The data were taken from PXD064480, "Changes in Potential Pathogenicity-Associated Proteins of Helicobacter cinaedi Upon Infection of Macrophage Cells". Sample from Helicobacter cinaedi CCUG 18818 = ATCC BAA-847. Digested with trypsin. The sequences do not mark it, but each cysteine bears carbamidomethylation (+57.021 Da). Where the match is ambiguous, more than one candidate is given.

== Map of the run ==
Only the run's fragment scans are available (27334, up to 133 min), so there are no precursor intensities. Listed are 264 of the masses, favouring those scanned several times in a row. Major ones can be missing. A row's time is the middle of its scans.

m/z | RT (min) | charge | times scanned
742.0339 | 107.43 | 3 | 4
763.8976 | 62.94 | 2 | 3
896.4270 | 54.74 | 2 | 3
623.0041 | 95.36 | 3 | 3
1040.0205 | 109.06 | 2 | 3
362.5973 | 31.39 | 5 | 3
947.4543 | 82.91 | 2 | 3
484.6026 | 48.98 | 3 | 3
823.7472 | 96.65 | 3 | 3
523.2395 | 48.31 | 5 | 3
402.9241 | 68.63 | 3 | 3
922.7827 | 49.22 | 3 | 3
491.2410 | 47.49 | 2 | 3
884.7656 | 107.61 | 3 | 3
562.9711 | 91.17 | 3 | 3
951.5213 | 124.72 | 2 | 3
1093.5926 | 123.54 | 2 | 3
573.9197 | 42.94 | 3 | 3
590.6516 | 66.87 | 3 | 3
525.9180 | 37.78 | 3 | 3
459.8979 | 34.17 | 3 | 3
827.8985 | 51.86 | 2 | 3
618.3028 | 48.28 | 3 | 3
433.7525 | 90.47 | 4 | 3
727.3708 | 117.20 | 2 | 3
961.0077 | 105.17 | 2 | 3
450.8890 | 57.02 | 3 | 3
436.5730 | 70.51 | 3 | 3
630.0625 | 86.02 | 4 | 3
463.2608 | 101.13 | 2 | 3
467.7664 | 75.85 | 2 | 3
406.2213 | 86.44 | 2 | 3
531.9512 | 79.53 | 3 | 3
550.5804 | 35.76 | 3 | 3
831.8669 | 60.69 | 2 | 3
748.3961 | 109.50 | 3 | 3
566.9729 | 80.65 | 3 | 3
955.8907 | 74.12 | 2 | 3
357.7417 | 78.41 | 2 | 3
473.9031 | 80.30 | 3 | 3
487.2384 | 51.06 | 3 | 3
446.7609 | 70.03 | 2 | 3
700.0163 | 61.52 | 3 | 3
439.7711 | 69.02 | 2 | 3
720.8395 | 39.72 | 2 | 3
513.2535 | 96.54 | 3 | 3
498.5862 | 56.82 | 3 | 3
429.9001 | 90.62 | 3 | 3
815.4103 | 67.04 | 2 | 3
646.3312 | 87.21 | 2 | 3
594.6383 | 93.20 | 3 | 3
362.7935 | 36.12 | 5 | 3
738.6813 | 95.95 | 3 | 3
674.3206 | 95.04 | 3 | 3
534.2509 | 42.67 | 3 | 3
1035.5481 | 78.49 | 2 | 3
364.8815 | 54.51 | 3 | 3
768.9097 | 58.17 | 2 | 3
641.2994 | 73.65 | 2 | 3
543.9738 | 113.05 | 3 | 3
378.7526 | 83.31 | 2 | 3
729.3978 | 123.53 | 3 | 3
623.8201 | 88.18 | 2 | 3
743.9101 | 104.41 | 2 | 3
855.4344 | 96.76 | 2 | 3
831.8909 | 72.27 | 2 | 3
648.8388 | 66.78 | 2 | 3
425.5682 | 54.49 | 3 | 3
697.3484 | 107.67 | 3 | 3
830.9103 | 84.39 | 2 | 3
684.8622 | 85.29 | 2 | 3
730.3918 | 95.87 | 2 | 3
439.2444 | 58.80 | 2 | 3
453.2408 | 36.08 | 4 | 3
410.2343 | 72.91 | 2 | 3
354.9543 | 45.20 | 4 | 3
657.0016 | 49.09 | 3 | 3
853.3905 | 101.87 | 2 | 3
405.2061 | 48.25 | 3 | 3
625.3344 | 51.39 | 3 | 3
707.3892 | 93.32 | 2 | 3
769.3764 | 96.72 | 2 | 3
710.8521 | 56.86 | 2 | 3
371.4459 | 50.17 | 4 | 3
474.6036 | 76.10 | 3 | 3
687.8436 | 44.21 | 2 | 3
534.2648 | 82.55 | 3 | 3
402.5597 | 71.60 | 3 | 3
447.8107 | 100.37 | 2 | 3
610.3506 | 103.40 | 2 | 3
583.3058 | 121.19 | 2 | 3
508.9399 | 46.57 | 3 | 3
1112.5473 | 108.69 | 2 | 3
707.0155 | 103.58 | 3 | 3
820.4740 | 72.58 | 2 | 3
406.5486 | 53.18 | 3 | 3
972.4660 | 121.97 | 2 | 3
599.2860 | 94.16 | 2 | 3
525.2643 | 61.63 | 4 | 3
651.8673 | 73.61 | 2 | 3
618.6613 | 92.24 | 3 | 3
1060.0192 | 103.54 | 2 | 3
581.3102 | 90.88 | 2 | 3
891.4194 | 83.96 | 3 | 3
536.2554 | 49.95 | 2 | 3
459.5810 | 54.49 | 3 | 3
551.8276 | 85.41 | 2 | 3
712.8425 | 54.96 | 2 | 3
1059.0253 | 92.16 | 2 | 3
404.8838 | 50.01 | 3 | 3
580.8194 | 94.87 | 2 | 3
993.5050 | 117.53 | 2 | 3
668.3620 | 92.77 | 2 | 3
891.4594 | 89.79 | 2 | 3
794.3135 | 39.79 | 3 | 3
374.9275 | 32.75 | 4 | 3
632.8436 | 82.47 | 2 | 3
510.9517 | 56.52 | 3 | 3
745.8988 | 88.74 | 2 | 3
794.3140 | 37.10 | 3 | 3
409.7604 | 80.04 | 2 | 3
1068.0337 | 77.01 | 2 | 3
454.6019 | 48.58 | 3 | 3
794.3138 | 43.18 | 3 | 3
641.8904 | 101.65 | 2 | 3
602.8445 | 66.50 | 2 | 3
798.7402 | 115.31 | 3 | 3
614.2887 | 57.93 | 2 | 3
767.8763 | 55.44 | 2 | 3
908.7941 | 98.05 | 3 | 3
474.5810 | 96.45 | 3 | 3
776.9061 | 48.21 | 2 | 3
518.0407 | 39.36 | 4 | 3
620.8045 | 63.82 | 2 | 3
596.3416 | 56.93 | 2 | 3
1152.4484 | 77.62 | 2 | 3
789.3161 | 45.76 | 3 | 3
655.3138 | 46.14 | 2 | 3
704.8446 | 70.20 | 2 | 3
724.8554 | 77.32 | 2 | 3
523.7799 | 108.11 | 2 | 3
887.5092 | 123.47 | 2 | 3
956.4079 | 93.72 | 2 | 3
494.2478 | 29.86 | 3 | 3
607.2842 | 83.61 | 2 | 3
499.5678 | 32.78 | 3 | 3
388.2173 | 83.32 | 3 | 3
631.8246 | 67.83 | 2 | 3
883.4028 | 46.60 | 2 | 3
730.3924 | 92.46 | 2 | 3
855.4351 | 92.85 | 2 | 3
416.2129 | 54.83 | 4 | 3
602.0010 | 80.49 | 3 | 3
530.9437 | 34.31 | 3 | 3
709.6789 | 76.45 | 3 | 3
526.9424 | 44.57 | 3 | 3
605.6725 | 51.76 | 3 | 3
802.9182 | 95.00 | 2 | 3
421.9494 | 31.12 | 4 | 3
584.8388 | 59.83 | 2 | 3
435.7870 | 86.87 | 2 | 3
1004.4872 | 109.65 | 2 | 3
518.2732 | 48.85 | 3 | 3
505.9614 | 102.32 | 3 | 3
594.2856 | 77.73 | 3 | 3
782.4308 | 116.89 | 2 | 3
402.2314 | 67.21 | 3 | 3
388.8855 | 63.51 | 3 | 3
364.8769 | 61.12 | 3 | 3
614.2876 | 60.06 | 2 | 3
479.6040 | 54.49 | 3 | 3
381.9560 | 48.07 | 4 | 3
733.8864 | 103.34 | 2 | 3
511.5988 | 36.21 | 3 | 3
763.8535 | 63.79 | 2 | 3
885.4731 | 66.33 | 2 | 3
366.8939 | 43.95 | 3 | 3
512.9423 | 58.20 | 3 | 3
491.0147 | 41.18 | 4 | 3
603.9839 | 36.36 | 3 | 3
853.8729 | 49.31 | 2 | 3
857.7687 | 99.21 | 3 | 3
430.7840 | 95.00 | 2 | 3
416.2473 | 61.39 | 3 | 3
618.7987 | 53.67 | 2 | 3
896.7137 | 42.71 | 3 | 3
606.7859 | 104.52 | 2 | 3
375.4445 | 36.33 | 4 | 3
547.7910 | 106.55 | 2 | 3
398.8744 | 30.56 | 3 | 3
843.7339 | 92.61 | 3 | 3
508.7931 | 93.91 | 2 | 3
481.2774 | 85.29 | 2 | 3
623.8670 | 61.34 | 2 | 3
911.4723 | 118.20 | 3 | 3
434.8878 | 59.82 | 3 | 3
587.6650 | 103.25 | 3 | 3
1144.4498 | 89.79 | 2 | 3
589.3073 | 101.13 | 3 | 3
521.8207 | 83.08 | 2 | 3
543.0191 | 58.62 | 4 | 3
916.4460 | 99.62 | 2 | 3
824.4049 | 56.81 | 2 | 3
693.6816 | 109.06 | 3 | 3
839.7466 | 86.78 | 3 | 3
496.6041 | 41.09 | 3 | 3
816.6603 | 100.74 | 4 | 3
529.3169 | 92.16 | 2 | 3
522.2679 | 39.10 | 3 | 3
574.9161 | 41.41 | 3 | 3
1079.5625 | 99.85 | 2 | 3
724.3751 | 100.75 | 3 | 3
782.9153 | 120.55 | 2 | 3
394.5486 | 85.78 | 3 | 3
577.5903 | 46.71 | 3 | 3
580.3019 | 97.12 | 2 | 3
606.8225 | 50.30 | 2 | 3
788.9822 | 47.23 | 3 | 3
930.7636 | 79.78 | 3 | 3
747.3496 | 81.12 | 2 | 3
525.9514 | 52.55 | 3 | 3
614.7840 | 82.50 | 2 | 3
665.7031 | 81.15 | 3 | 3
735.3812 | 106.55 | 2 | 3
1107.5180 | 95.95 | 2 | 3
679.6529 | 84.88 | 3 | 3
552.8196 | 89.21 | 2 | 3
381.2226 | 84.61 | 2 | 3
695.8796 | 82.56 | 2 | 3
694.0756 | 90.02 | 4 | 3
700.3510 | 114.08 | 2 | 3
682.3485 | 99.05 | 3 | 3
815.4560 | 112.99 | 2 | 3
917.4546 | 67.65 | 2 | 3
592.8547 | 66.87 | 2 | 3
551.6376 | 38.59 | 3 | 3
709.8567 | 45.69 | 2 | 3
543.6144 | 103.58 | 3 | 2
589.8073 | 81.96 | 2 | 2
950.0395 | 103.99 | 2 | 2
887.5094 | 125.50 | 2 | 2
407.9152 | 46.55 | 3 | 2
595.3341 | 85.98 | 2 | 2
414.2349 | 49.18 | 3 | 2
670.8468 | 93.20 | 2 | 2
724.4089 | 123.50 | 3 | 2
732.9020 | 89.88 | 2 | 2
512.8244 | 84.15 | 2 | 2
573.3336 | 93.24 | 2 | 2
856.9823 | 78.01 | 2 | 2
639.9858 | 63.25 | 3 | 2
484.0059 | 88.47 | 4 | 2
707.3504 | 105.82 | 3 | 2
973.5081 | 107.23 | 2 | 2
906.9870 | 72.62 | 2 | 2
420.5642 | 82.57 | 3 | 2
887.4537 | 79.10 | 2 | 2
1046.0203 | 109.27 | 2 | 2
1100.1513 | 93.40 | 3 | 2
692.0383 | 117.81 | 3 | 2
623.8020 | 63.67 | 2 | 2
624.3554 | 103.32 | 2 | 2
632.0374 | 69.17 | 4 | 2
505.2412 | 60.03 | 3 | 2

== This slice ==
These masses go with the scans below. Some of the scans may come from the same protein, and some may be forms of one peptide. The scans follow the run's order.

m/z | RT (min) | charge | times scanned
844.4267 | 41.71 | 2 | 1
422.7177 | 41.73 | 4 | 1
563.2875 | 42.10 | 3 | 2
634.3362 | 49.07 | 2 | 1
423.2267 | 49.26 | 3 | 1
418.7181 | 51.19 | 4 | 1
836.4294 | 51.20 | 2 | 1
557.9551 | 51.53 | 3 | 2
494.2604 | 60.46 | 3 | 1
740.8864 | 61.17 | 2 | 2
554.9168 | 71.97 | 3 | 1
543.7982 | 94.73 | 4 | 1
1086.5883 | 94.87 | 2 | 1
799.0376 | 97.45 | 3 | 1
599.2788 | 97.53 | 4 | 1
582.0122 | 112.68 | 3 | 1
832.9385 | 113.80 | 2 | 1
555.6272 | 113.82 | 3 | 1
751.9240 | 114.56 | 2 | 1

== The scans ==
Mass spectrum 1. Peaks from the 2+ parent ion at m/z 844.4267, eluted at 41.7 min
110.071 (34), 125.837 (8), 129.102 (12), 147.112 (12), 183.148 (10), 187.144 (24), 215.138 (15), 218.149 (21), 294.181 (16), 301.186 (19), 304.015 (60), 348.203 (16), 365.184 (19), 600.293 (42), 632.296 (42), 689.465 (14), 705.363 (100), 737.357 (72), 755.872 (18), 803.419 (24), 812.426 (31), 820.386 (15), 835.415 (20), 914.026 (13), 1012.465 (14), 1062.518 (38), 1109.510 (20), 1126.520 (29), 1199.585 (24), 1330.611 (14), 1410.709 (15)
Best match: LTPLHNKDEFGAM[+15.9949]AK
Certainty: very strong, 99%
Source protein: Methyl-accepting chemotaxis protein (HCBAA847_1759, A0AAI8MNQ3)
Peak labels: H immonium at 110.071; y1-H2O at 129.102; y1 at 147.112; a2 at 187.144; b2 at 215.138; y2 at 218.149; b3-H2O at 294.181; y3-CH4SO at 301.186; int PLH at 348.203; y3 at 365.184; y11-CH4SO++ at 600.293; y11++ at 632.296; y13-CH4SO++ at 705.363; y13++ at 737.357; parent-CH4SO++ at 812.426; y8-CH4SO at 820.386; parent-H2O++ at 835.415; y9 at 1012.465; y10-CH4SO at 1062.518; y10 at 1126.520

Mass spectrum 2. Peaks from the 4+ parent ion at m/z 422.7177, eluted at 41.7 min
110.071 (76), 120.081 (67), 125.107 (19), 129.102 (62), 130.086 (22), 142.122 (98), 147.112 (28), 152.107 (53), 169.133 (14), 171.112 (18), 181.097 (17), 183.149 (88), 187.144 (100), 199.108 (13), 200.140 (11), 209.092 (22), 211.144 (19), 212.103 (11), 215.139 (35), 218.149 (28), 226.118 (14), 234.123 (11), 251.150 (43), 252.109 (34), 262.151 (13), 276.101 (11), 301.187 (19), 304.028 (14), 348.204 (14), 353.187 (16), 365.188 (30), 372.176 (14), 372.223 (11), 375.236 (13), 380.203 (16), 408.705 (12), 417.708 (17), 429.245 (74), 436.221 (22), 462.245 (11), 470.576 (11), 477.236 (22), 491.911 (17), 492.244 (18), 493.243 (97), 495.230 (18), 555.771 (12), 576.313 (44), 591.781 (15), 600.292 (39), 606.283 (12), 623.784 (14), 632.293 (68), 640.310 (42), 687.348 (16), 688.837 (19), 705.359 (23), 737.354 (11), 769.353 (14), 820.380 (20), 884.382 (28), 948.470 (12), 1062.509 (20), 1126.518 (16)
The same neutral mass as scan 1, at another charge and at about the same time. Shared peaks include scan 1's b2, y1, y2, y3, y10, y11++ and y13++.
Best match: LTPLHNKDEFGAM[+15.9949]AK
Certainty: very strong, 99%
Source protein: Methyl-accepting chemotaxis protein (HCBAA847_1759, A0AAI8MNQ3)
Peak labels: H immonium at 110.071; F immonium at 120.081; y1-H2O at 129.102; y1-NH3 at 130.086; y1 at 147.112; int TP-CO at 171.112; int TP-H2O at 181.097; int PL-CO at 183.149; a2 at 187.144; int TP at 199.108; y2-H2O at 200.140; int PL at 211.144; b2 at 215.139; y2 at 218.149; int LH at 251.150; int HN at 252.109; int GAM[+15.9949] at 276.101; y3-CH4SO at 301.187; int PLH at 348.204; y3 at 365.188; y4-CH4SO at 372.223; int HNK at 380.203; y5-CH4SO at 429.245; y4 at 436.221; int PLHN at 462.245; y13+++ at 491.911; y13+++ isotope at 492.244; y5 at 493.243; int HNKD at 495.230; y6-CH4SO at 576.313; y11-CH4SO++ at 600.292; y11-NH3++ at 623.784; y11++ at 632.293; y6 at 640.310; y12++ at 688.837; y7-CH4SO at 705.359; y13++ at 737.354; y7 at 769.353; y8-CH4SO at 820.380; y8 at 884.382; y10 at 1126.518

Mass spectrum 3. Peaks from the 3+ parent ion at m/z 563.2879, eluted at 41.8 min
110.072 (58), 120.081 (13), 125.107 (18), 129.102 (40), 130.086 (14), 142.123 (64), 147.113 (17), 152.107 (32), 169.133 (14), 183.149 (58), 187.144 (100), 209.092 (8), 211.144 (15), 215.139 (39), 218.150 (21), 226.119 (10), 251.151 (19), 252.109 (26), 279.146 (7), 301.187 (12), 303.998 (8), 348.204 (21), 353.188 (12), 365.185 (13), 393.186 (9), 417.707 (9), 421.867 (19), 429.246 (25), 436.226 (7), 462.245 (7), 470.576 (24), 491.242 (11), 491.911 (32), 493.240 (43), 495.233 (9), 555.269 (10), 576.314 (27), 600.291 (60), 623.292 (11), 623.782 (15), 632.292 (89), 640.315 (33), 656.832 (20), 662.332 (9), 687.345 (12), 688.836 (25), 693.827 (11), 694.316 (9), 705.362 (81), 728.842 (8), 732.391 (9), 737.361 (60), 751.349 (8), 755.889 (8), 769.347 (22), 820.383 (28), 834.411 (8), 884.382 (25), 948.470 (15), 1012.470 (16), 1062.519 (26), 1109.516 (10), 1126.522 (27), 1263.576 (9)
The same neutral mass as scan 2, in a different charge state and at about the same time. The peaks in common include scan 2's y6, y7, y8, y10, y11++, y12++, y13++ and y13+++.
Best match: LTPLHNKDEFGAM[+15.9949]AK
Certainty: very strong, 99%
Source protein: Methyl-accepting chemotaxis protein (HCBAA847_1759, A0AAI8MNQ3)
Peak labels: H immonium at 110.072; F immonium at 120.081; y1-H2O at 129.102; y1-NH3 at 130.086; y1 at 147.113; int PL-CO at 183.149; a2 at 187.144; int PL at 211.144; b2 at 215.139; y2 at 218.150; int LH at 251.151; int HN at 252.109; y3-CH4SO at 301.187; int PLH at 348.204; y3 at 365.185; y5-CH4SO at 429.246; y4 at 436.226; int PLHN at 462.245; y13+++ at 491.911; y5 at 493.240; int HNKD at 495.233; y6-CH4SO at 576.314; y11-CH4SO++ at 600.291; y6-NH3 at 623.292; y11-NH3++ at 623.782; y11++ at 632.292; y6 at 640.315; y12-CH4SO++ at 656.832; b12++ at 662.332; y12++ at 688.836; y13-CH4SO++ at 705.362; y13-NH3++ at 728.842; y13++ at 737.361; y7-H2O at 751.349; y7 at 769.347; y8-CH4SO at 820.383; y8 at 884.382; y9 at 1012.470; y10-CH4SO at 1062.519; y10 at 1126.522; y11 at 1263.576

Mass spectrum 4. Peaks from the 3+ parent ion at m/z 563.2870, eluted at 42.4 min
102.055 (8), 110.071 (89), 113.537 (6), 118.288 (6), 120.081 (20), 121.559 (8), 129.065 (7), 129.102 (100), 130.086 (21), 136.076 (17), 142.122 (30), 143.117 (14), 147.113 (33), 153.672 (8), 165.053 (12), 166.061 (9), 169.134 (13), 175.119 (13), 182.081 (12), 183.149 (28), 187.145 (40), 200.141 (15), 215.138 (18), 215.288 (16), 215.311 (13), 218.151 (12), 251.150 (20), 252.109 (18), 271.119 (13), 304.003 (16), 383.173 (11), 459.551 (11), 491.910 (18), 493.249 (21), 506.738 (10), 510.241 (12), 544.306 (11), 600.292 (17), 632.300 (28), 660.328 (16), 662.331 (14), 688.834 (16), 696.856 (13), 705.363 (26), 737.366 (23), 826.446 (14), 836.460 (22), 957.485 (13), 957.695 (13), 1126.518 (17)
The same neutral mass as scan 1, at another charge. Recurring here: scan 1's b2, y1, y2, y10, y11++ and y13++.
Best match: LTPLHNKDEFGAM[+15.9949]AK
Certainty: very strong, 99%
Source protein: Methyl-accepting chemotaxis protein (HCBAA847_1759, A0AAI8MNQ3)
Peak labels: E immonium at 102.055; H immonium at 110.071; F immonium at 120.081; y1-H2O at 129.102; y1-NH3 at 130.086; y1 at 147.113; a2 at 187.145; y2-H2O at 200.141; b2 at 215.138; y2 at 218.151; y13+++ at 491.910; y5 at 493.249; y9++ at 506.738; y11-CH4SO++ at 600.292; y11++ at 632.300; b12++ at 662.331; y12++ at 688.834; y13-CH4SO++ at 705.363; y13++ at 737.366; y10 at 1126.518

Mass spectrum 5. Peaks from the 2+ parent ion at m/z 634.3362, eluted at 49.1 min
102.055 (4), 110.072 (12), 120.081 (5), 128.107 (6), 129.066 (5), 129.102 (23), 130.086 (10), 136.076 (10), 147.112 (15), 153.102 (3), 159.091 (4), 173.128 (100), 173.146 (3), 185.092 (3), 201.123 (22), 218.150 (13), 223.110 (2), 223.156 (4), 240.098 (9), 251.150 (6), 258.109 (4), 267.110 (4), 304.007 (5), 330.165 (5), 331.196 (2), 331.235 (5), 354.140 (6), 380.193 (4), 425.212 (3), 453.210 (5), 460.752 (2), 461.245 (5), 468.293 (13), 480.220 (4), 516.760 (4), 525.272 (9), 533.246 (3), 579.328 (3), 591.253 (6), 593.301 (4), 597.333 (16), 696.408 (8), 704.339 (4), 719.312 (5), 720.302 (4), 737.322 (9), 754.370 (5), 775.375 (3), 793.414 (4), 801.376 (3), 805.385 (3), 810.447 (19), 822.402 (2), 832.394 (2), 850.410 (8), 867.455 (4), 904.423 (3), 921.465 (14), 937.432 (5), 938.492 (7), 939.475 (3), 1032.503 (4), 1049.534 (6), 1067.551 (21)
Best match: SIEQNVEHIAK
Certainty: very strong, 99%
Source protein: Methyl-accepting chemotaxis protein (HCBAA847_1759, A0AAI8MNQ3)
Peak labels: E immonium at 102.055; H immonium at 110.072; y1-H2O at 129.102; y1-NH3 at 130.086; y1 at 147.112; a2 at 173.128; b2 at 201.123; y2 at 218.150; int HI-CO at 223.156; int EQ-H2O at 240.098; int HI at 251.150; int EQ at 258.109; int EH at 267.110; b3 at 330.165; y3 at 331.235; int EHI at 380.193; y8-H2O++ at 460.752; y8-NH3++ at 461.245; y4 at 468.293; int NVEH at 480.220; b9-H2O++ at 516.760; y9-H2O++ at 525.272; y5-H2O at 579.328; y5 at 597.333; y6 at 696.408; y7-NH3 at 793.414; y7 at 810.447; y8-NH3 at 921.465; b8 at 937.432; y8 at 938.492; b9-H2O at 1032.503; y9-H2O at 1049.534; y9 at 1067.551

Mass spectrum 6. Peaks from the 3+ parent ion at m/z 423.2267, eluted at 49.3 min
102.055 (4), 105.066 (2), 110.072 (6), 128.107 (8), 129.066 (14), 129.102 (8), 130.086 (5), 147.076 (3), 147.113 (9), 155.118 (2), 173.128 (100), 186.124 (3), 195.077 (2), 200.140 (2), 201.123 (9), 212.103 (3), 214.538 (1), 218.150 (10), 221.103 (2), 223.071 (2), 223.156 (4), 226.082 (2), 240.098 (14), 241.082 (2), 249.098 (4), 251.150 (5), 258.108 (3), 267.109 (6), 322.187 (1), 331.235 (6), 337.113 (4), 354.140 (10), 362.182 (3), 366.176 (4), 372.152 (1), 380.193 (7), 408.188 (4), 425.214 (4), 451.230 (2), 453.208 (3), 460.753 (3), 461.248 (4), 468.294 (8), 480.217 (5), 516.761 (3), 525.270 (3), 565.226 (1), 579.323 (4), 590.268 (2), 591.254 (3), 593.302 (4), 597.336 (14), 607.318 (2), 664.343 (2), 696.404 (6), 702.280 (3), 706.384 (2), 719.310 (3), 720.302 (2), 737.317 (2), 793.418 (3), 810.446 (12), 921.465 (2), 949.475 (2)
The same neutral mass as scan 5, at another charge and at about the same time. Shared peaks include that scan's b2, y1, y2, y3, y4, y5, y6 and y7.
Best match: SIEQNVEHIAK
Certainty: very strong, 99%
Source protein: Methyl-accepting chemotaxis protein (HCBAA847_1759, A0AAI8MNQ3)
Peak labels: E immonium at 102.055; H immonium at 110.072; y1-H2O at 129.102; y1-NH3 at 130.086; y1 at 147.113; a2 at 173.128; y2-H2O at 200.140; b2 at 201.123; y2 at 218.150; int HI-CO at 223.156; int EQ-H2O at 240.098; int EH-H2O at 249.098; int HI at 251.150; int EQ at 258.108; int EH at 267.109; int HIA at 322.187; y3 at 331.235; int EQN-H2O at 354.140; int EHI-H2O at 362.182; int VEH at 366.176; int EQN at 372.152; int EHI at 380.193; int EHIA at 451.230; y8-H2O++ at 460.753; y8-NH3++ at 461.248; y4 at 468.294; int NVEH at 480.217; b9-H2O++ at 516.761; y9-H2O++ at 525.270; y5-H2O at 579.323; y5 at 597.336; y6 at 696.404; y7-NH3 at 793.418; y7 at 810.446

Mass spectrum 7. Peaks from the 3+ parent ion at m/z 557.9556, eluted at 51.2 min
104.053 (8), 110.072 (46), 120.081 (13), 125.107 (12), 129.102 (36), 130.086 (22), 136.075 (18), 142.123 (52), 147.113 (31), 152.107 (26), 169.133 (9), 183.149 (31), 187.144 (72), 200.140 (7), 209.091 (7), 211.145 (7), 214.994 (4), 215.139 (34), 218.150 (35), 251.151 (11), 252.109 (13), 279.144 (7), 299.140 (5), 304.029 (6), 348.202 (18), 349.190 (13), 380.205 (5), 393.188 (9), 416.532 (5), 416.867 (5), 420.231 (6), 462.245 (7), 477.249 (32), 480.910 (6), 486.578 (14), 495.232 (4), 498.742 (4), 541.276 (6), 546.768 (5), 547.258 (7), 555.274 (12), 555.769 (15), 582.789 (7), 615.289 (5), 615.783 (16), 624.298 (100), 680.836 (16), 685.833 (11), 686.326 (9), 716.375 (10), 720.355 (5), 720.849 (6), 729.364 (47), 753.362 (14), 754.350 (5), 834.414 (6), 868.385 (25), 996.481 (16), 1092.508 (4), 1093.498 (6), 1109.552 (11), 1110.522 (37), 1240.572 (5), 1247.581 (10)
Against scan 1, this peptide measures about 15.99 Da lighter. Recurring here: scan 1's b2, y1 and y2. Moved by the same mass, divided by the ion's charge: that scan's y3 to 349.190, y9 to 996.481, y10 to 1110.522, y11++ to 624.298, y13++ to 729.364.
Best match: LTPLHNKDEFGAMAK
Certainty: very strong, 99%
Source protein: Methyl-accepting chemotaxis protein (HCBAA847_1759, A0AAI8MNQ3)
Peak labels: M immonium at 104.053; H immonium at 110.072; F immonium at 120.081; y1-H2O at 129.102; y1-NH3 at 130.086; y1 at 147.113; int PL-CO at 183.149; a2 at 187.144; y2-H2O at 200.140; int PL at 211.145; b2 at 215.139; y2 at 218.150; int LH at 251.151; int HN at 252.109; int PLH at 348.202; y3 at 349.190; int HNK at 380.205; y4 at 420.231; int PLHN at 462.245; y5 at 477.249; y13+++ at 486.578; int HNKD at 495.232; y9++ at 498.742; y10-NH3++ at 547.258; y10++ at 555.769; y11-H2O++ at 615.289; y11-NH3++ at 615.783; y11++ at 624.298; y12++ at 680.836; y13-H2O++ at 720.355; y13-NH3++ at 720.849; y13++ at 729.364; y7 at 753.362; y8 at 868.385; y9 at 996.481; y10-H2O at 1092.508; y10-NH3 at 1093.498; y10 at 1110.522; y11 at 1247.581

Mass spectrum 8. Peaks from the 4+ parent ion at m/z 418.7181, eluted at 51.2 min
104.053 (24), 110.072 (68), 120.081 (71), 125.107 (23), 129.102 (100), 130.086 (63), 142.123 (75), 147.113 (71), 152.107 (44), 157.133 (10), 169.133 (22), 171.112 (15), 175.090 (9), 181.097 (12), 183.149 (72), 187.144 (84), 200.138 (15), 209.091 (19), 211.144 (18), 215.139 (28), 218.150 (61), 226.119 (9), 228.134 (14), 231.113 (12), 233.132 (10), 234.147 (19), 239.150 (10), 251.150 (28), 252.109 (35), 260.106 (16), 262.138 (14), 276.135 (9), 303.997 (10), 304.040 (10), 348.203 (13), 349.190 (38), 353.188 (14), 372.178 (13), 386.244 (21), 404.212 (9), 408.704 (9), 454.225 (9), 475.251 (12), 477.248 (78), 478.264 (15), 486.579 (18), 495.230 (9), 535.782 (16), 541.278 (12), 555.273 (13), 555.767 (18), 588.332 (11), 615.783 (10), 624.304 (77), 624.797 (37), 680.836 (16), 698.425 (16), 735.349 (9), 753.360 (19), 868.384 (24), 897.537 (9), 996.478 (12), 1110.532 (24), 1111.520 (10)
The same neutral mass as scan 7, at another charge and at about the same time. Recurring here: scan 7's y5, y7, y8, y9, y10, y10++, y12++ and y13+++.
Best match: LTPLHNKDEFGAMAK
Certainty: very strong, 99%
Source protein: Methyl-accepting chemotaxis protein (HCBAA847_1759, A0AAI8MNQ3)
Peak labels: M immonium at 104.053; H immonium at 110.072; F immonium at 120.081; y1-H2O at 129.102; y1-NH3 at 130.086; y1 at 147.113; int PL-CO at 183.149; a2 at 187.144; y2-H2O at 200.138; int PL at 211.144; b2 at 215.139; y2 at 218.150; int LH at 251.150; int HN at 252.109; int GAM at 260.106; int FGA at 276.135; int PLH at 348.203; y3 at 349.190; y12+++ at 454.225; y5 at 477.248; y13+++ at 486.579; int HNKD at 495.230; y10++ at 555.767; y11-NH3++ at 615.783; y12++ at 680.836; y7-H2O at 735.349; y7 at 753.360; y8 at 868.384; y9 at 996.478; y10 at 1110.532

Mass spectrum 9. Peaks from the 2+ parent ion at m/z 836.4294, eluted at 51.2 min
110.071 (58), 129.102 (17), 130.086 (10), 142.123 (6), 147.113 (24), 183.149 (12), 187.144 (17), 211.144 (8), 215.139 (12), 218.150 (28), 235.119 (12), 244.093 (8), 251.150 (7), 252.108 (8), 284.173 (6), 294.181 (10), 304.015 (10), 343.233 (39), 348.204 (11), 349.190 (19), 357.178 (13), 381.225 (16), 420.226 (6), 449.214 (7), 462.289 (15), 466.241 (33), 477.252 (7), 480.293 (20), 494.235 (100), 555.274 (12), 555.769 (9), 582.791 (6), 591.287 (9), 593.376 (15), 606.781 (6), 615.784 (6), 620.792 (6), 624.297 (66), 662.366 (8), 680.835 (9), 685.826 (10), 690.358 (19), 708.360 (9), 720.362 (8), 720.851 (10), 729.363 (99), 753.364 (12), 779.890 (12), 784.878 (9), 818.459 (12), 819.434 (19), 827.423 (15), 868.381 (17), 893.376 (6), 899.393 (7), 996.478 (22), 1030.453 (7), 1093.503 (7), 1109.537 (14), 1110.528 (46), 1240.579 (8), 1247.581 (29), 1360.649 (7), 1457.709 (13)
The same neutral mass as scan 7, in a different charge state and at about the same time. Recurring here: that scan's y8, y9, y10, y10++, y11, y11++, y12++ and y13++.
Best match: LTPLHNKDEFGAMAK
Certainty: very strong, 99%
Source protein: Methyl-accepting chemotaxis protein (HCBAA847_1759, A0AAI8MNQ3)
Peak labels: H immonium at 110.071; y1-H2O at 129.102; y1-NH3 at 130.086; y1 at 147.113; int PL-CO at 183.149; a2 at 187.144; int PL at 211.144; b2 at 215.139; y2 at 218.150; int LH at 251.150; int HN at 252.108; b3-H2O at 294.181; int PLH at 348.204; y3 at 349.190; y4 at 420.226; y5 at 477.252; y10++ at 555.769; y11-NH3++ at 615.784; y11++ at 624.297; y12++ at 680.835; y13-H2O++ at 720.362; y13-NH3++ at 720.851; y13++ at 729.363; y7 at 753.364; y14++ at 779.890; parent-H2O++ at 827.423; y8 at 868.381; y9 at 996.478; y10-NH3 at 1093.503; y10 at 1110.528; y11 at 1247.581; y12 at 1360.649; y13 at 1457.709

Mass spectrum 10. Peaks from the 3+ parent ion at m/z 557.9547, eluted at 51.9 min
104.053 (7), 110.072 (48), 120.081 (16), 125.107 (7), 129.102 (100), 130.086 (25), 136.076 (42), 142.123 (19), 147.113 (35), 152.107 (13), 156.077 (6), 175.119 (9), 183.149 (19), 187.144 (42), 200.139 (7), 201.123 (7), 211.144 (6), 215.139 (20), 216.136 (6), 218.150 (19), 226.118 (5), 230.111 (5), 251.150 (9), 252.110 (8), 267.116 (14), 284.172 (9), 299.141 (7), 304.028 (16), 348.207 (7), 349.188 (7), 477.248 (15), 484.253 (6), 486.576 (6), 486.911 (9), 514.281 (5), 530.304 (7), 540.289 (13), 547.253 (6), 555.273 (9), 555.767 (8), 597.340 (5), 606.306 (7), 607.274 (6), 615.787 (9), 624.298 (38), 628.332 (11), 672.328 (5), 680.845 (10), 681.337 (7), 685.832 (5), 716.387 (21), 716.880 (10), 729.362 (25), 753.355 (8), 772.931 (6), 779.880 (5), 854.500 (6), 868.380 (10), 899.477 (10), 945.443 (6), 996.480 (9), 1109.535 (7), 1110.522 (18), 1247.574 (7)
The same neutral mass as scan 8, in a different charge state. Shared peaks include that scan's y5, y7, y8, y9, y10, y10++, y12++ and y13+++.
Best match: LTPLHNKDEFGAMAK
Certainty: very strong, 99%
Source protein: Methyl-accepting chemotaxis protein (HCBAA847_1759, A0AAI8MNQ3)
Peak labels: M immonium at 104.053; H immonium at 110.072; F immonium at 120.081; y1-H2O at 129.102; y1-NH3 at 130.086; y1 at 147.113; int PL-CO at 183.149; a2 at 187.144; y2-H2O at 200.139; y2-NH3 at 201.123; int PL at 211.144; b2 at 215.139; y2 at 218.150; int LH at 251.150; int HN at 252.110; y3 at 349.188; y5 at 477.248; y13+++ at 486.576; y13+++ isotope at 486.911; y10-NH3++ at 547.253; y10++ at 555.767; y11-NH3++ at 615.787; y11++ at 624.298; y12-NH3++ at 672.328; y12++ at 680.845; y13++ at 729.362; y7 at 753.355; y14++ at 779.880; y8 at 868.380; y9 at 996.480; y10 at 1110.522; y11 at 1247.574

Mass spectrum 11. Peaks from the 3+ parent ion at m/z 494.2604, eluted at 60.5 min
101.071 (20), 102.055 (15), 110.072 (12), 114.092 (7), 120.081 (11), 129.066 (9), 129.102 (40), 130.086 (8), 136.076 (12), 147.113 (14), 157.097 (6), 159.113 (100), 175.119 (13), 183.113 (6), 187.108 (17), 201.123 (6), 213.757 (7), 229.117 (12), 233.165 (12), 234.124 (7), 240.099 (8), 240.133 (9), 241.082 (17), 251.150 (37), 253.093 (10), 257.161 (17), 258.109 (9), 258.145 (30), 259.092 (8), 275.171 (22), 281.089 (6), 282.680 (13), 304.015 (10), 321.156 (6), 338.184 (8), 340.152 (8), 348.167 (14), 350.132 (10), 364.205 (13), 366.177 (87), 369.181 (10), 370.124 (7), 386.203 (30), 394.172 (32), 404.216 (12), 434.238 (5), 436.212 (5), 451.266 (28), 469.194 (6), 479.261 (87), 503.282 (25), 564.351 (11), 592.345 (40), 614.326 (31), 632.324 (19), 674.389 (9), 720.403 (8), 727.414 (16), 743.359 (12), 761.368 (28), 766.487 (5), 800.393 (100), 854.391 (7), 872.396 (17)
Best match: LHDLIQEEVEQK
Certainty: very strong, 99%
Source protein: Methyl-accepting chemotaxis protein (HCBAA847_1759, A0AAI8MNQ3)
Peak labels: Q immonium at 101.071; E immonium at 102.055; H immonium at 110.072; y1-H2O at 129.102; y1-NH3 at 130.086; y1 at 147.113; int DL-CO at 201.123; int DL at 229.117; int QE-H2O at 240.099; b4++ at 240.133; int EE-H2O at 241.082; b2 at 251.150; int HD at 253.093; y2-H2O at 257.161; int QE at 258.109; y2-NH3 at 258.145; int EE at 259.092; y2 at 275.171; a3 at 338.184; b3-H2O at 348.167; b3 at 366.177; y3-H2O at 386.203; y3 at 404.216; y7-H2O++ at 436.212; a4 at 451.266; b4 at 479.261; y4 at 503.282; a5 at 564.351; b5 at 592.345; y5 at 632.324; b6 at 720.403; y6-H2O at 743.359; y6 at 761.368; y7-NH3 at 872.396

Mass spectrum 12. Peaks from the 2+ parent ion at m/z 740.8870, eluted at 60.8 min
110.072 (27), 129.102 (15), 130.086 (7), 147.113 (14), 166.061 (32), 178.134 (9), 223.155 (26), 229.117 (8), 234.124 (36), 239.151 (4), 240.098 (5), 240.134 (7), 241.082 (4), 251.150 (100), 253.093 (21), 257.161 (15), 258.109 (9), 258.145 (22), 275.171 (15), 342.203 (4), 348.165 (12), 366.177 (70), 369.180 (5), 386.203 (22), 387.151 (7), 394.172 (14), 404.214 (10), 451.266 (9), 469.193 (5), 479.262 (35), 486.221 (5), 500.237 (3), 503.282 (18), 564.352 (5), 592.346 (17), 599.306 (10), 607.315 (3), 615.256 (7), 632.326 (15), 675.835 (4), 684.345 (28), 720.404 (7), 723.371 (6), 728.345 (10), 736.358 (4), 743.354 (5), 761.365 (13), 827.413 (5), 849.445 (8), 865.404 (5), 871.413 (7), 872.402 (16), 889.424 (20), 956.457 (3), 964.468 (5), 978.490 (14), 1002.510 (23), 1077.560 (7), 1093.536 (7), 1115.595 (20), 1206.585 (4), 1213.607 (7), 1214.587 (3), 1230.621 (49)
The same neutral mass as scan 11, at another charge and at about the same time. Shared peaks include scan 11's b5, b6, y1, y2, y3, y4, y5 and y6.
Best match: LHDLIQEEVEQK
Certainty: very strong, 99%
Source protein: Methyl-accepting chemotaxis protein (HCBAA847_1759, A0AAI8MNQ3)
Peak labels: H immonium at 110.072; y1-H2O at 129.102; y1-NH3 at 130.086; y1 at 147.113; a2 at 223.155; int DL at 229.117; int QE-H2O at 240.098; b2 at 251.150; int HD at 253.093; y2-H2O at 257.161; int QE at 258.109; y2-NH3 at 258.145; y2 at 275.171; int DLI at 342.203; b3-H2O at 348.165; b3 at 366.177; y3-H2O at 386.203; int QEE at 387.151; y3 at 404.214; a4 at 451.266; b4 at 479.262; int QEEV at 486.221; int IQEE at 500.237; y4 at 503.282; a5 at 564.352; b5 at 592.346; y5 at 632.326; y11-NH3++ at 675.835; y11++ at 684.345; b6 at 720.404; y6-H2O at 743.354; y6 at 761.365; b7 at 849.445; y7-H2O at 871.413; y7-NH3 at 872.402; y7 at 889.424; b8 at 978.490; y8 at 1002.510; b9 at 1077.560; y9 at 1115.595; y10 at 1230.621

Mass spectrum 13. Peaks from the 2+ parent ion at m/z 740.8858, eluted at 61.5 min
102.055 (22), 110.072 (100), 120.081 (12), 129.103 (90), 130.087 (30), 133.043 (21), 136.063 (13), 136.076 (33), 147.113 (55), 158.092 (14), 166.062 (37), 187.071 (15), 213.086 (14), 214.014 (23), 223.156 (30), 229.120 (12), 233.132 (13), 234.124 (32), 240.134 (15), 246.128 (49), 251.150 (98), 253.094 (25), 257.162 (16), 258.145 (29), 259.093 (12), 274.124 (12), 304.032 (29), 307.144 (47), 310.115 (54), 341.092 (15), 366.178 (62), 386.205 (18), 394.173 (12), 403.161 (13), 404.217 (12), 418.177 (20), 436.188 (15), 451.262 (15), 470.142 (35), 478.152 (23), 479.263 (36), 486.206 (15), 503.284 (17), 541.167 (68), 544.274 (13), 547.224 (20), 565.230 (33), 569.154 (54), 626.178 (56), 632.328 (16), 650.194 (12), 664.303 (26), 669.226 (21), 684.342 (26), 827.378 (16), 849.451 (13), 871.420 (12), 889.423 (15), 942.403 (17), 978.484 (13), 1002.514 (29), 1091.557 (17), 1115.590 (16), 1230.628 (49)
Same neutral mass as scan 11, at another charge. Recurring here: that scan's b2, b3, b4, y1, y3, y4 and y5.
Best match: LHDLIQEEVEQK
Certainty: very strong, 99%
Source protein: Methyl-accepting chemotaxis protein (HCBAA847_1759, A0AAI8MNQ3)
Peak labels: E immonium at 102.055; H immonium at 110.072; y1-H2O at 129.103; y1-NH3 at 130.087; y1 at 147.113; a2 at 223.156; b2 at 251.150; y2-H2O at 257.162; y2-NH3 at 258.145; b3 at 366.178; y3-H2O at 386.205; y3 at 404.217; b4 at 479.263; y4 at 503.284; y5 at 632.328; y11++ at 684.342; b7 at 849.451; y7-H2O at 871.420; y7 at 889.423; b8 at 978.484; y8 at 1002.514; y9 at 1115.590; y10 at 1230.628

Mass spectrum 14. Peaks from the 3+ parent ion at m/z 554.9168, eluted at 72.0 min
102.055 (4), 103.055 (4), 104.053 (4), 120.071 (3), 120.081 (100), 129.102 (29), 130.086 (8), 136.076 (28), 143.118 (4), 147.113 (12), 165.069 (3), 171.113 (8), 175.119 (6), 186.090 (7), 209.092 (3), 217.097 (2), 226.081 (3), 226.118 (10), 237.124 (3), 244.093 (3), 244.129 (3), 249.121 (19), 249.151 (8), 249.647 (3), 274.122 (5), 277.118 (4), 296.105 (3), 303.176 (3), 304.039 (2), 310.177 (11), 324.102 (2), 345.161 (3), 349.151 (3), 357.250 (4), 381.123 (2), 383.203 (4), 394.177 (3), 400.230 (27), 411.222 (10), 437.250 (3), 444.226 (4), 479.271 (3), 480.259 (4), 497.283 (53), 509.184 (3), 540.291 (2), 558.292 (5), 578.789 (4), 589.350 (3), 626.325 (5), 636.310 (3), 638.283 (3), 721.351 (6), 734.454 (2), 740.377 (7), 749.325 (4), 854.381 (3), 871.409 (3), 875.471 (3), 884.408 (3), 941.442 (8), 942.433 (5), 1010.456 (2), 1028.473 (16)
Best match: FEDDKSGYYFTYK
Certainty: very strong, 99%
Source protein: Methyl-accepting chemotaxis protein (HCBAA847_1759, A0AAI8MNQ3)
Peak labels: E immonium at 102.055; F immonium at 120.081; y1-H2O at 129.102; y1-NH3 at 130.086; Y immonium at 136.076; y1 at 147.113; int DK at 244.129; a2 at 249.121; b2 at 277.118; y2 at 310.177; y3 at 411.222; y4 at 558.292; y9++ at 578.789; y5 at 721.351; y12-H2O++ at 749.325; y7 at 941.442; y8-H2O at 1010.456; y8 at 1028.473
Another precursor seems to contribute: VALCYGQMNEPPGAR (3+, m/z 554.93): b2 at 171.113; y1 at 175.119; y3 at 303.176; y4 at 400.230; b4 at 444.226; y5 at 497.283; y6 at 626.325; y8 at 871.409

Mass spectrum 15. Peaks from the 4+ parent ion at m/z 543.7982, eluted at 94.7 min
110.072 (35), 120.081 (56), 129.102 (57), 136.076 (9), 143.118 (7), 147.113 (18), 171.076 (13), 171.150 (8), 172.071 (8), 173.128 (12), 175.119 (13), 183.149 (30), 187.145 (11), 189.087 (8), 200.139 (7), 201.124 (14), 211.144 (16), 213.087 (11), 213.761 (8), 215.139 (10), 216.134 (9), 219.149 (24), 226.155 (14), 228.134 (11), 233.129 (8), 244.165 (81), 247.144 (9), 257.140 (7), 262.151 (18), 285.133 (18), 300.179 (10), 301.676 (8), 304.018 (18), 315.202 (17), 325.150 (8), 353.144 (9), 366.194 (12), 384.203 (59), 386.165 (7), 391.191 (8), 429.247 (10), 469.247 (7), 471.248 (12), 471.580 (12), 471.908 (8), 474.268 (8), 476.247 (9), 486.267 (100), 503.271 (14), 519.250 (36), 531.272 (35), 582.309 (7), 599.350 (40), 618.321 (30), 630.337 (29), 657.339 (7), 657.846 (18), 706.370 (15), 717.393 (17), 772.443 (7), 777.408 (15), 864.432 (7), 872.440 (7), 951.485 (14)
Best match: FVHFVFSKPLPDGTLGNAPK with an M+1 precursor
Certainty: very strong, 99%
Source protein: Methyl-accepting chemotaxis protein (HCBAA847_1759, A0AAI8MNQ3)
Peak labels: H immonium at 110.072; F immonium at 120.081; y1-H2O at 129.102; y1 at 147.113; int GN at 172.071; int PL-CO at 183.149; int TL-CO at 187.145; int PL at 211.144; int PD at 213.087; int TL at 215.139; int SK at 216.134; a2 at 219.149; y2-H2O at 226.155; y2 at 244.165; b2 at 247.144; int HF-CO at 257.140; int HF at 285.133; y6++ at 300.179; y3 at 315.202; b3-H2O at 366.194; b3 at 384.203; y4 at 429.247; y10-H2O++ at 476.247; y5 at 486.267; b4 at 531.272; y6 at 599.350; b5 at 630.337; b6 at 777.408; b7 at 864.432; y9 at 872.440; y10-H2O at 951.485

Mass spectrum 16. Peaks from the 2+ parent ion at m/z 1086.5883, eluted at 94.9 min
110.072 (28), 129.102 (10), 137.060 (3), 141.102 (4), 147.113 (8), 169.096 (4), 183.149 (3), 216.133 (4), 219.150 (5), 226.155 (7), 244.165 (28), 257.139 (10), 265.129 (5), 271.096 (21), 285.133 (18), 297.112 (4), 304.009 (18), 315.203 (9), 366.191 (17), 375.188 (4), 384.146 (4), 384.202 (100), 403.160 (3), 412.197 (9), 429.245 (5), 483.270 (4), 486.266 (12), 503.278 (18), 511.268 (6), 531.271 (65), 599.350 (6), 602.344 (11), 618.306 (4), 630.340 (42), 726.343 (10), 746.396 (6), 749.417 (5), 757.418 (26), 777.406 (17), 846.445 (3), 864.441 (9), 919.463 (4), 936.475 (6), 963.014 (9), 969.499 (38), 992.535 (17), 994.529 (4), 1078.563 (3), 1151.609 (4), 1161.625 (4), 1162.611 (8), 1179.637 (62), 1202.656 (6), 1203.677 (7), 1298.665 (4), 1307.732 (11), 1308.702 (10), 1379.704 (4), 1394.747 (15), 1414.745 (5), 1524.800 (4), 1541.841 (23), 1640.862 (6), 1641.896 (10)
Best match: FVHFVFSKPLPDGTLGNAPK with an M+1 precursor
Certainty: very strong, 99%
Source protein: Methyl-accepting chemotaxis protein (HCBAA847_1759, A0AAI8MNQ3)
Peak labels: H immonium at 110.072; y1-H2O at 129.102; int AP-CO at 141.102; y1 at 147.113; int AP at 169.096; int SK at 216.133; a2 at 219.150; y2-H2O at 226.155; y2 at 244.165; int HF-CO at 257.139; int HF at 285.133; y3 at 315.203; b3-H2O at 366.191; b3 at 384.202; y4 at 429.245; int VHFV at 483.270; y5 at 486.266; a4 at 503.278; b4 at 531.271; y6 at 599.350; a5 at 602.344; b5 at 630.340; a6 at 749.417; y8 at 757.418; b6 at 777.406; b7 at 864.441; y18++ at 963.014; y10 at 969.499; b8 at 992.535; y12-H2O at 1161.625; y12-NH3 at 1162.611; y12 at 1179.637; y13 at 1307.732; b12 at 1414.745; y15-NH3 at 1524.800; y15 at 1541.841

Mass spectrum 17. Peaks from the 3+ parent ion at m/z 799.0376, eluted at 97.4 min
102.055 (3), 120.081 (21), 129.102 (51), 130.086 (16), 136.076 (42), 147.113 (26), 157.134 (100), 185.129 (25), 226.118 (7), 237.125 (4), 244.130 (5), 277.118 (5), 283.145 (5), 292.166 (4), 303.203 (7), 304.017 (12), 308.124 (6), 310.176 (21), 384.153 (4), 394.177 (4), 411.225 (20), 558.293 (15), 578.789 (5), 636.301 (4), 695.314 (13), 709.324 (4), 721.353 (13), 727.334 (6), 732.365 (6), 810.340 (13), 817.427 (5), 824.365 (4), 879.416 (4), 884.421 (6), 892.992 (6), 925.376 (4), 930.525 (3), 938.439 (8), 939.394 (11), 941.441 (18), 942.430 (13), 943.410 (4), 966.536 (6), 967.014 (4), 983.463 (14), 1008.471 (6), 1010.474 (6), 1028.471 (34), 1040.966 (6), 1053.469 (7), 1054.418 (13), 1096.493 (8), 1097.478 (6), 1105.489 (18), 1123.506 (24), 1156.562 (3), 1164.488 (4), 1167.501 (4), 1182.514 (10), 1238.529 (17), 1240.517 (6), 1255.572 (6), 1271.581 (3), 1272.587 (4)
Best match: AIEDFRFEDDKSGYYFTYK with an M+1 precursor
Certainty: very strong, 99%
Source protein: Methyl-accepting chemotaxis protein (HCBAA847_1759, A0AAI8MNQ3)
Peak labels: E immonium at 102.055; F immonium at 120.081; y1-H2O at 129.102; y1-NH3 at 130.086; Y immonium at 136.076; y1 at 147.113; a2 at 157.134; b2 at 185.129; int DK at 244.130; int FE at 277.118; y2-H2O at 292.166; int SGY at 308.124; y2 at 310.176; int GYY at 384.153; y3 at 411.225; y4 at 558.293; y9++ at 578.789; y10++ at 636.301; y5 at 721.353; b12++ at 727.334; b6 at 732.365; y6 at 884.421; y7 at 941.441; y15++ at 983.463; b8 at 1008.471; y8-H2O at 1010.474; y8 at 1028.471; y16++ at 1040.966; y17-H2O++ at 1096.493; y17++ at 1105.489; b9 at 1123.506; y9 at 1156.562; b10 at 1238.529; y10 at 1271.581; y10 isotope at 1272.587

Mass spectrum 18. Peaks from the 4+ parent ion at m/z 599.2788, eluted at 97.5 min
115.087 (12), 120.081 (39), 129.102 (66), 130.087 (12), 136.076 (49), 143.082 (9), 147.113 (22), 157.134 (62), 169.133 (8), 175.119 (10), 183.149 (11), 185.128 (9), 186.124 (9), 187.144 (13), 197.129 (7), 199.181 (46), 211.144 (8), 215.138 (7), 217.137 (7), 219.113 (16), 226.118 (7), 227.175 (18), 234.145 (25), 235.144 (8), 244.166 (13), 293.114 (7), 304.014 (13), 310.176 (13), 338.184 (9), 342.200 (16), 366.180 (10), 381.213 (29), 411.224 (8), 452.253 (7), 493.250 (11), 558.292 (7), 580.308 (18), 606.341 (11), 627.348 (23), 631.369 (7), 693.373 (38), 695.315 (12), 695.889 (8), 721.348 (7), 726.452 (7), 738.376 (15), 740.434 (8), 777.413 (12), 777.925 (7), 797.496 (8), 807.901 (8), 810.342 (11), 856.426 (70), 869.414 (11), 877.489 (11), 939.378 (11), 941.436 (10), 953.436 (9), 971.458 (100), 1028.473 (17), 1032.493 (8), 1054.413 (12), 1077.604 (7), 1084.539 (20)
Against scan 14, the neutral mass is about 731.36 Da heavier. The peaks in common include scan 14's y1, y2, y3, y4, y7 and y8.
Best match: AIEDFRFEDDKSGYYFTYK
Certainty: strong, 90%
Source protein: Methyl-accepting chemotaxis protein (HCBAA847_1759, A0AAI8MNQ3)
Peak labels: F immonium at 120.081; y1-H2O at 129.102; y1-NH3 at 130.087; Y immonium at 136.076; y1 at 147.113; a2 at 157.134; b2 at 185.128; y2 at 310.176; y3 at 411.224; y4 at 558.292; y7 at 941.436; y8 at 1028.473
Another precursor seems to contribute: ILDYSINFGR (2+, m/z 599.32): y1 at 175.119; b2 at 227.175; b3 at 342.200; y4 at 493.250; y6 at 693.373; y7 at 856.426; y8 at 971.458; y9 at 1084.539

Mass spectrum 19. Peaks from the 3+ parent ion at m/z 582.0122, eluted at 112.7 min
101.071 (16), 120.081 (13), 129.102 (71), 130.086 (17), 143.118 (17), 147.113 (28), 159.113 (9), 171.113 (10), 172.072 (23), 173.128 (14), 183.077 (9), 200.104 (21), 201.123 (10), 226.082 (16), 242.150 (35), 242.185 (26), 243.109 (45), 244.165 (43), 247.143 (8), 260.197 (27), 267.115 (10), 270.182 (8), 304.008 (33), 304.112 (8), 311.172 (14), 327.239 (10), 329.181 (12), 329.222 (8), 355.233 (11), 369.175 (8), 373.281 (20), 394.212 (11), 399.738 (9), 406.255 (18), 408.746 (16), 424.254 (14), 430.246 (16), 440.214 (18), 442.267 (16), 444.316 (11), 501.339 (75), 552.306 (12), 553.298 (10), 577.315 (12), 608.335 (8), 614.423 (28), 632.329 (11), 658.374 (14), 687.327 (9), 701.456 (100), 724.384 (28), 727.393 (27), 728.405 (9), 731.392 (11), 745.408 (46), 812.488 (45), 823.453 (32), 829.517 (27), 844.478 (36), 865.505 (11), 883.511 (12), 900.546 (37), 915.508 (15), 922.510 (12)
Best match: LKLSTDSVAQSLGALIK
Certainty: very strong, 99%
Source protein: Methyl-accepting chemotaxis protein (HCBAA847_1759, A0AAI8MNQ3)
Peak labels: Q immonium at 101.071; y1-H2O at 129.102; y1-NH3 at 130.086; int VA-CO at 143.118; y1 at 147.113; int VA at 171.113; int LS-CO at 173.128; int AQ at 200.104; int LS at 201.123; int LGA at 242.150; b2 at 242.185; y2 at 260.197; int STD at 304.112; int QSL-H2O at 311.172; int QSL at 329.181; int LGAL at 355.233; y3 at 373.281; y8-H2O++ at 406.255; y9-NH3++ at 442.267; y4 at 444.316; y5 at 501.339; y6 at 614.423; b6 at 658.374; y7 at 701.456; b7-H2O at 727.393; b7 at 745.408; y8-NH3 at 812.488; y8 at 829.517; b8 at 844.478; y9 at 900.546; b9 at 915.508
Another precursor seems to contribute: NGAVVFFWPK (2+, m/z 582.81): b2 at 172.072; b3 at 243.109; y2 at 244.165; y3 at 430.246; y4 at 577.315; y5 at 724.384; y6 at 823.453

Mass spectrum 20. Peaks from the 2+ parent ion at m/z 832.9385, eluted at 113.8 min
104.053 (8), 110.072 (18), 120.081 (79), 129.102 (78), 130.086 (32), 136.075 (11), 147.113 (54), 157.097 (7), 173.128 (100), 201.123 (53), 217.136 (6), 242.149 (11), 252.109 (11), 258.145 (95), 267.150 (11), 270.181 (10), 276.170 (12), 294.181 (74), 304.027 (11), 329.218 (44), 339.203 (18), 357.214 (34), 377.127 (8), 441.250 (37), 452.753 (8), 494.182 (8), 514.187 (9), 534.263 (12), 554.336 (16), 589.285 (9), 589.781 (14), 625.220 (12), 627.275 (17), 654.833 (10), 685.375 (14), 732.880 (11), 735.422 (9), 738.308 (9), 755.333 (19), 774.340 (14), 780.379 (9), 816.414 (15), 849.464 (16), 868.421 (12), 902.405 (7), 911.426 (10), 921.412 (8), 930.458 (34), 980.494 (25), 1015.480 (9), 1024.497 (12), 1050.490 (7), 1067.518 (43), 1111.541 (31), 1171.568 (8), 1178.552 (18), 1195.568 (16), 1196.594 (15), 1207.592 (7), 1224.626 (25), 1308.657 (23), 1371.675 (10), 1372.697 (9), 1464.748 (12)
Best match: SIGVLQHNMMLFFK
Certainty: very strong, 99%
Source protein: Methyl-accepting chemotaxis protein (HCBAA847_1759, A0AAI8MNQ3)
Peak labels: M immonium at 104.053; H immonium at 110.072; F immonium at 120.081; y1-H2O at 129.102; y1-NH3 at 130.086; y1 at 147.113; int GV at 157.097; a2 at 173.128; b2 at 201.123; int LQ at 242.149; int HN at 252.109; b3 at 258.145; int IGV at 270.181; y2-H2O at 276.170; y2 at 294.181; a4 at 329.218; b4-H2O at 339.203; b4 at 357.214; y3 at 441.250; int HNMM at 514.187; y8++ at 534.263; y4 at 554.336; y9-NH3++ at 589.781; y10++ at 654.833; y5 at 685.375; y12++ at 732.880; b7 at 735.422; y6 at 816.414; b8 at 849.464; y7 at 930.458; b9 at 980.494; y8-NH3 at 1050.490; y8 at 1067.518; b10 at 1111.541; y9-NH3 at 1178.552; y9 at 1195.568; b11-NH3 at 1207.592; b11 at 1224.626; y10 at 1308.657; y12 at 1464.748

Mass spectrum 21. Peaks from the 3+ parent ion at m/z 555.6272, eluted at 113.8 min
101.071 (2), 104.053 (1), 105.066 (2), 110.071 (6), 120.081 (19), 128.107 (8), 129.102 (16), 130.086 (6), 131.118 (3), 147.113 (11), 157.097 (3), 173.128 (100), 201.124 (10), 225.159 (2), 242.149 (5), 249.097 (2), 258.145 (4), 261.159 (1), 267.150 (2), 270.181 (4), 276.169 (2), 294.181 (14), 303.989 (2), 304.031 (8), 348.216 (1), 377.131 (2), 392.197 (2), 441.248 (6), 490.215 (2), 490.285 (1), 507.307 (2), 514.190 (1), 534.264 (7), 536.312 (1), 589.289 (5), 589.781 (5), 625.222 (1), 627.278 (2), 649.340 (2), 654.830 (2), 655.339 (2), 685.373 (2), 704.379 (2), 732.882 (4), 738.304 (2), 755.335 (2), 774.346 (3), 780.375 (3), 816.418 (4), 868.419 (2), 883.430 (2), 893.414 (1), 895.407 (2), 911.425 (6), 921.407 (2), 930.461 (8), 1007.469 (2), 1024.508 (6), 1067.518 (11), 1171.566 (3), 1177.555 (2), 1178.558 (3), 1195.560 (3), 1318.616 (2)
Same neutral mass as scan 20, at another charge and at about the same time. The peaks in common include that scan's y5, y6, y7, y8, y8++, y9, y10++ and y12++.
Best match: SIGVLQHNMMLFFK
Certainty: very strong, 99%
Source protein: Methyl-accepting chemotaxis protein (HCBAA847_1759, A0AAI8MNQ3)
Peak labels: Q immonium at 101.071; M immonium at 104.053; H immonium at 110.071; F immonium at 120.081; y1-H2O at 129.102; y1-NH3 at 130.086; y1 at 147.113; int GV at 157.097; a2 at 173.128; b2 at 201.124; int LQ at 242.149; b3 at 258.145; int LF at 261.159; int IGV at 270.181; y2-H2O at 276.169; y2 at 294.181; int NMM at 377.131; y3 at 441.248; int NMML at 490.215; int HNMM at 514.190; y8++ at 534.264; y9-NH3++ at 589.781; y10++ at 654.830; y5 at 685.373; y11++ at 704.379; y12++ at 732.882; y6 at 816.418; y7 at 930.461; y8 at 1067.518; y9-NH3 at 1178.558; y9 at 1195.560

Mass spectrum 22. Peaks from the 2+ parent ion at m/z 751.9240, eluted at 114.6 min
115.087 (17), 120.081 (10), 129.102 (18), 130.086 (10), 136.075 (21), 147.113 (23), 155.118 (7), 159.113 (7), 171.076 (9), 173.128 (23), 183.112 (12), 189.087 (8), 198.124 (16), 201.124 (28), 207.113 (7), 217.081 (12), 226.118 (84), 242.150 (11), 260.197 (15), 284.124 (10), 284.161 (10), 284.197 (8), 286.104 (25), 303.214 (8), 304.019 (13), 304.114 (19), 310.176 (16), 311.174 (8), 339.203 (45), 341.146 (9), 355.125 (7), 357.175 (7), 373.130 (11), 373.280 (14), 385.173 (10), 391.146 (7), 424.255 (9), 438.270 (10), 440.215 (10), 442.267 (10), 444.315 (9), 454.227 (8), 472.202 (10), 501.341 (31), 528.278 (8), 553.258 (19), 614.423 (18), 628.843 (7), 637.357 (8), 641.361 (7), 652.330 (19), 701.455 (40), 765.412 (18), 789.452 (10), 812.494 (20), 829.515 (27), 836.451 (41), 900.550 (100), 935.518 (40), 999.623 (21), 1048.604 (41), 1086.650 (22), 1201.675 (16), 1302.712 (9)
Compared with scan 19, the neutral mass is about 241.18 Da lighter. Shared peaks include that scan's y2, y3, y4, y5, y6, y7, y8 and y9.
Best match: LSTDSVAQSLGALIK
Certainty: very strong, 99%
Source protein: Methyl-accepting chemotaxis protein (HCBAA847_1759, A0AAI8MNQ3)
Peak labels: y1-H2O at 129.102; y1-NH3 at 130.086; y1 at 147.113; a2 at 173.128; b2-H2O at 183.112; b2 at 201.124; int LGA at 242.150; y2 at 260.197; b3-H2O at 284.161; int STD-H2O at 286.104; int STD at 304.114; y3 at 373.280; int STDS at 391.146; y9-NH3++ at 442.267; y4 at 444.315; y5 at 501.341; y6 at 614.423; y7 at 701.455; y8-NH3 at 812.494; y8 at 829.515; y9 at 900.550; y10 at 999.623; y11 at 1086.650; y12 at 1201.675

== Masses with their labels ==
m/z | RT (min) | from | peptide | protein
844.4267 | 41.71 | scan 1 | LTPLHNKDEFGAM[+15.9949]AK | Methyl-accepting chemotaxis protein (A0AAI8MNQ3)
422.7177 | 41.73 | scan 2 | LTPLHNKDEFGAM[+15.9949]AK | Methyl-accepting chemotaxis protein (A0AAI8MNQ3)
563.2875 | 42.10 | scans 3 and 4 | LTPLHNKDEFGAM[+15.9949]AK | Methyl-accepting chemotaxis protein (A0AAI8MNQ3)
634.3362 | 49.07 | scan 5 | SIEQNVEHIAK | Methyl-accepting chemotaxis protein (A0AAI8MNQ3)
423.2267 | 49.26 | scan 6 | SIEQNVEHIAK | Methyl-accepting chemotaxis protein (A0AAI8MNQ3)
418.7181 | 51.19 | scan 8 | LTPLHNKDEFGAMAK | Methyl-accepting chemotaxis protein (A0AAI8MNQ3)
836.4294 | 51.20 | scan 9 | LTPLHNKDEFGAMAK | Methyl-accepting chemotaxis protein (A0AAI8MNQ3)
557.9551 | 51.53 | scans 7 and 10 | LTPLHNKDEFGAMAK | Methyl-accepting chemotaxis protein (A0AAI8MNQ3)
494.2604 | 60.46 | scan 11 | LHDLIQEEVEQK | Methyl-accepting chemotaxis protein (A0AAI8MNQ3)
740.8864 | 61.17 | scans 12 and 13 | LHDLIQEEVEQK | Methyl-accepting chemotaxis protein (A0AAI8MNQ3)
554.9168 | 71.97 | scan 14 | FEDDKSGYYFTYK | Methyl-accepting chemotaxis protein (A0AAI8MNQ3)
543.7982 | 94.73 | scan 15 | FVHFVFSKPLPDGTLGNAPK with an M+1 precursor | Methyl-accepting chemotaxis protein (A0AAI8MNQ3)
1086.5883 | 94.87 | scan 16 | FVHFVFSKPLPDGTLGNAPK with an M+1 precursor | Methyl-accepting chemotaxis protein (A0AAI8MNQ3)
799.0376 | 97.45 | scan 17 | AIEDFRFEDDKSGYYFTYK with an M+1 precursor | Methyl-accepting chemotaxis protein (A0AAI8MNQ3)
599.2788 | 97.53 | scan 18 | AIEDFRFEDDKSGYYFTYK | Methyl-accepting chemotaxis protein (A0AAI8MNQ3)
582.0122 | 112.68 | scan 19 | LKLSTDSVAQSLGALIK | Methyl-accepting chemotaxis protein (A0AAI8MNQ3)
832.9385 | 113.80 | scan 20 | SIGVLQHNMMLFFK | Methyl-accepting chemotaxis protein (A0AAI8MNQ3)
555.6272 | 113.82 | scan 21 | SIGVLQHNMMLFFK | Methyl-accepting chemotaxis protein (A0AAI8MNQ3)
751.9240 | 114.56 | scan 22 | LSTDSVAQSLGALIK | Methyl-accepting chemotaxis protein (A0AAI8MNQ3)

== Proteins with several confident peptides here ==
- Scans 1, 2, 3, 4, 5, 6, 7, 8, 9, 10, 11, 12, 13, 14, 15, 16, 17, 18, 19, 20, 21 and 22: 9 peptides of Methyl-accepting chemotaxis protein (HCBAA847_1759, A0AAI8MNQ3). These scans cover residues 44-72, 86-104, 150-169, 241-254 and 265-290 of its 584 residues.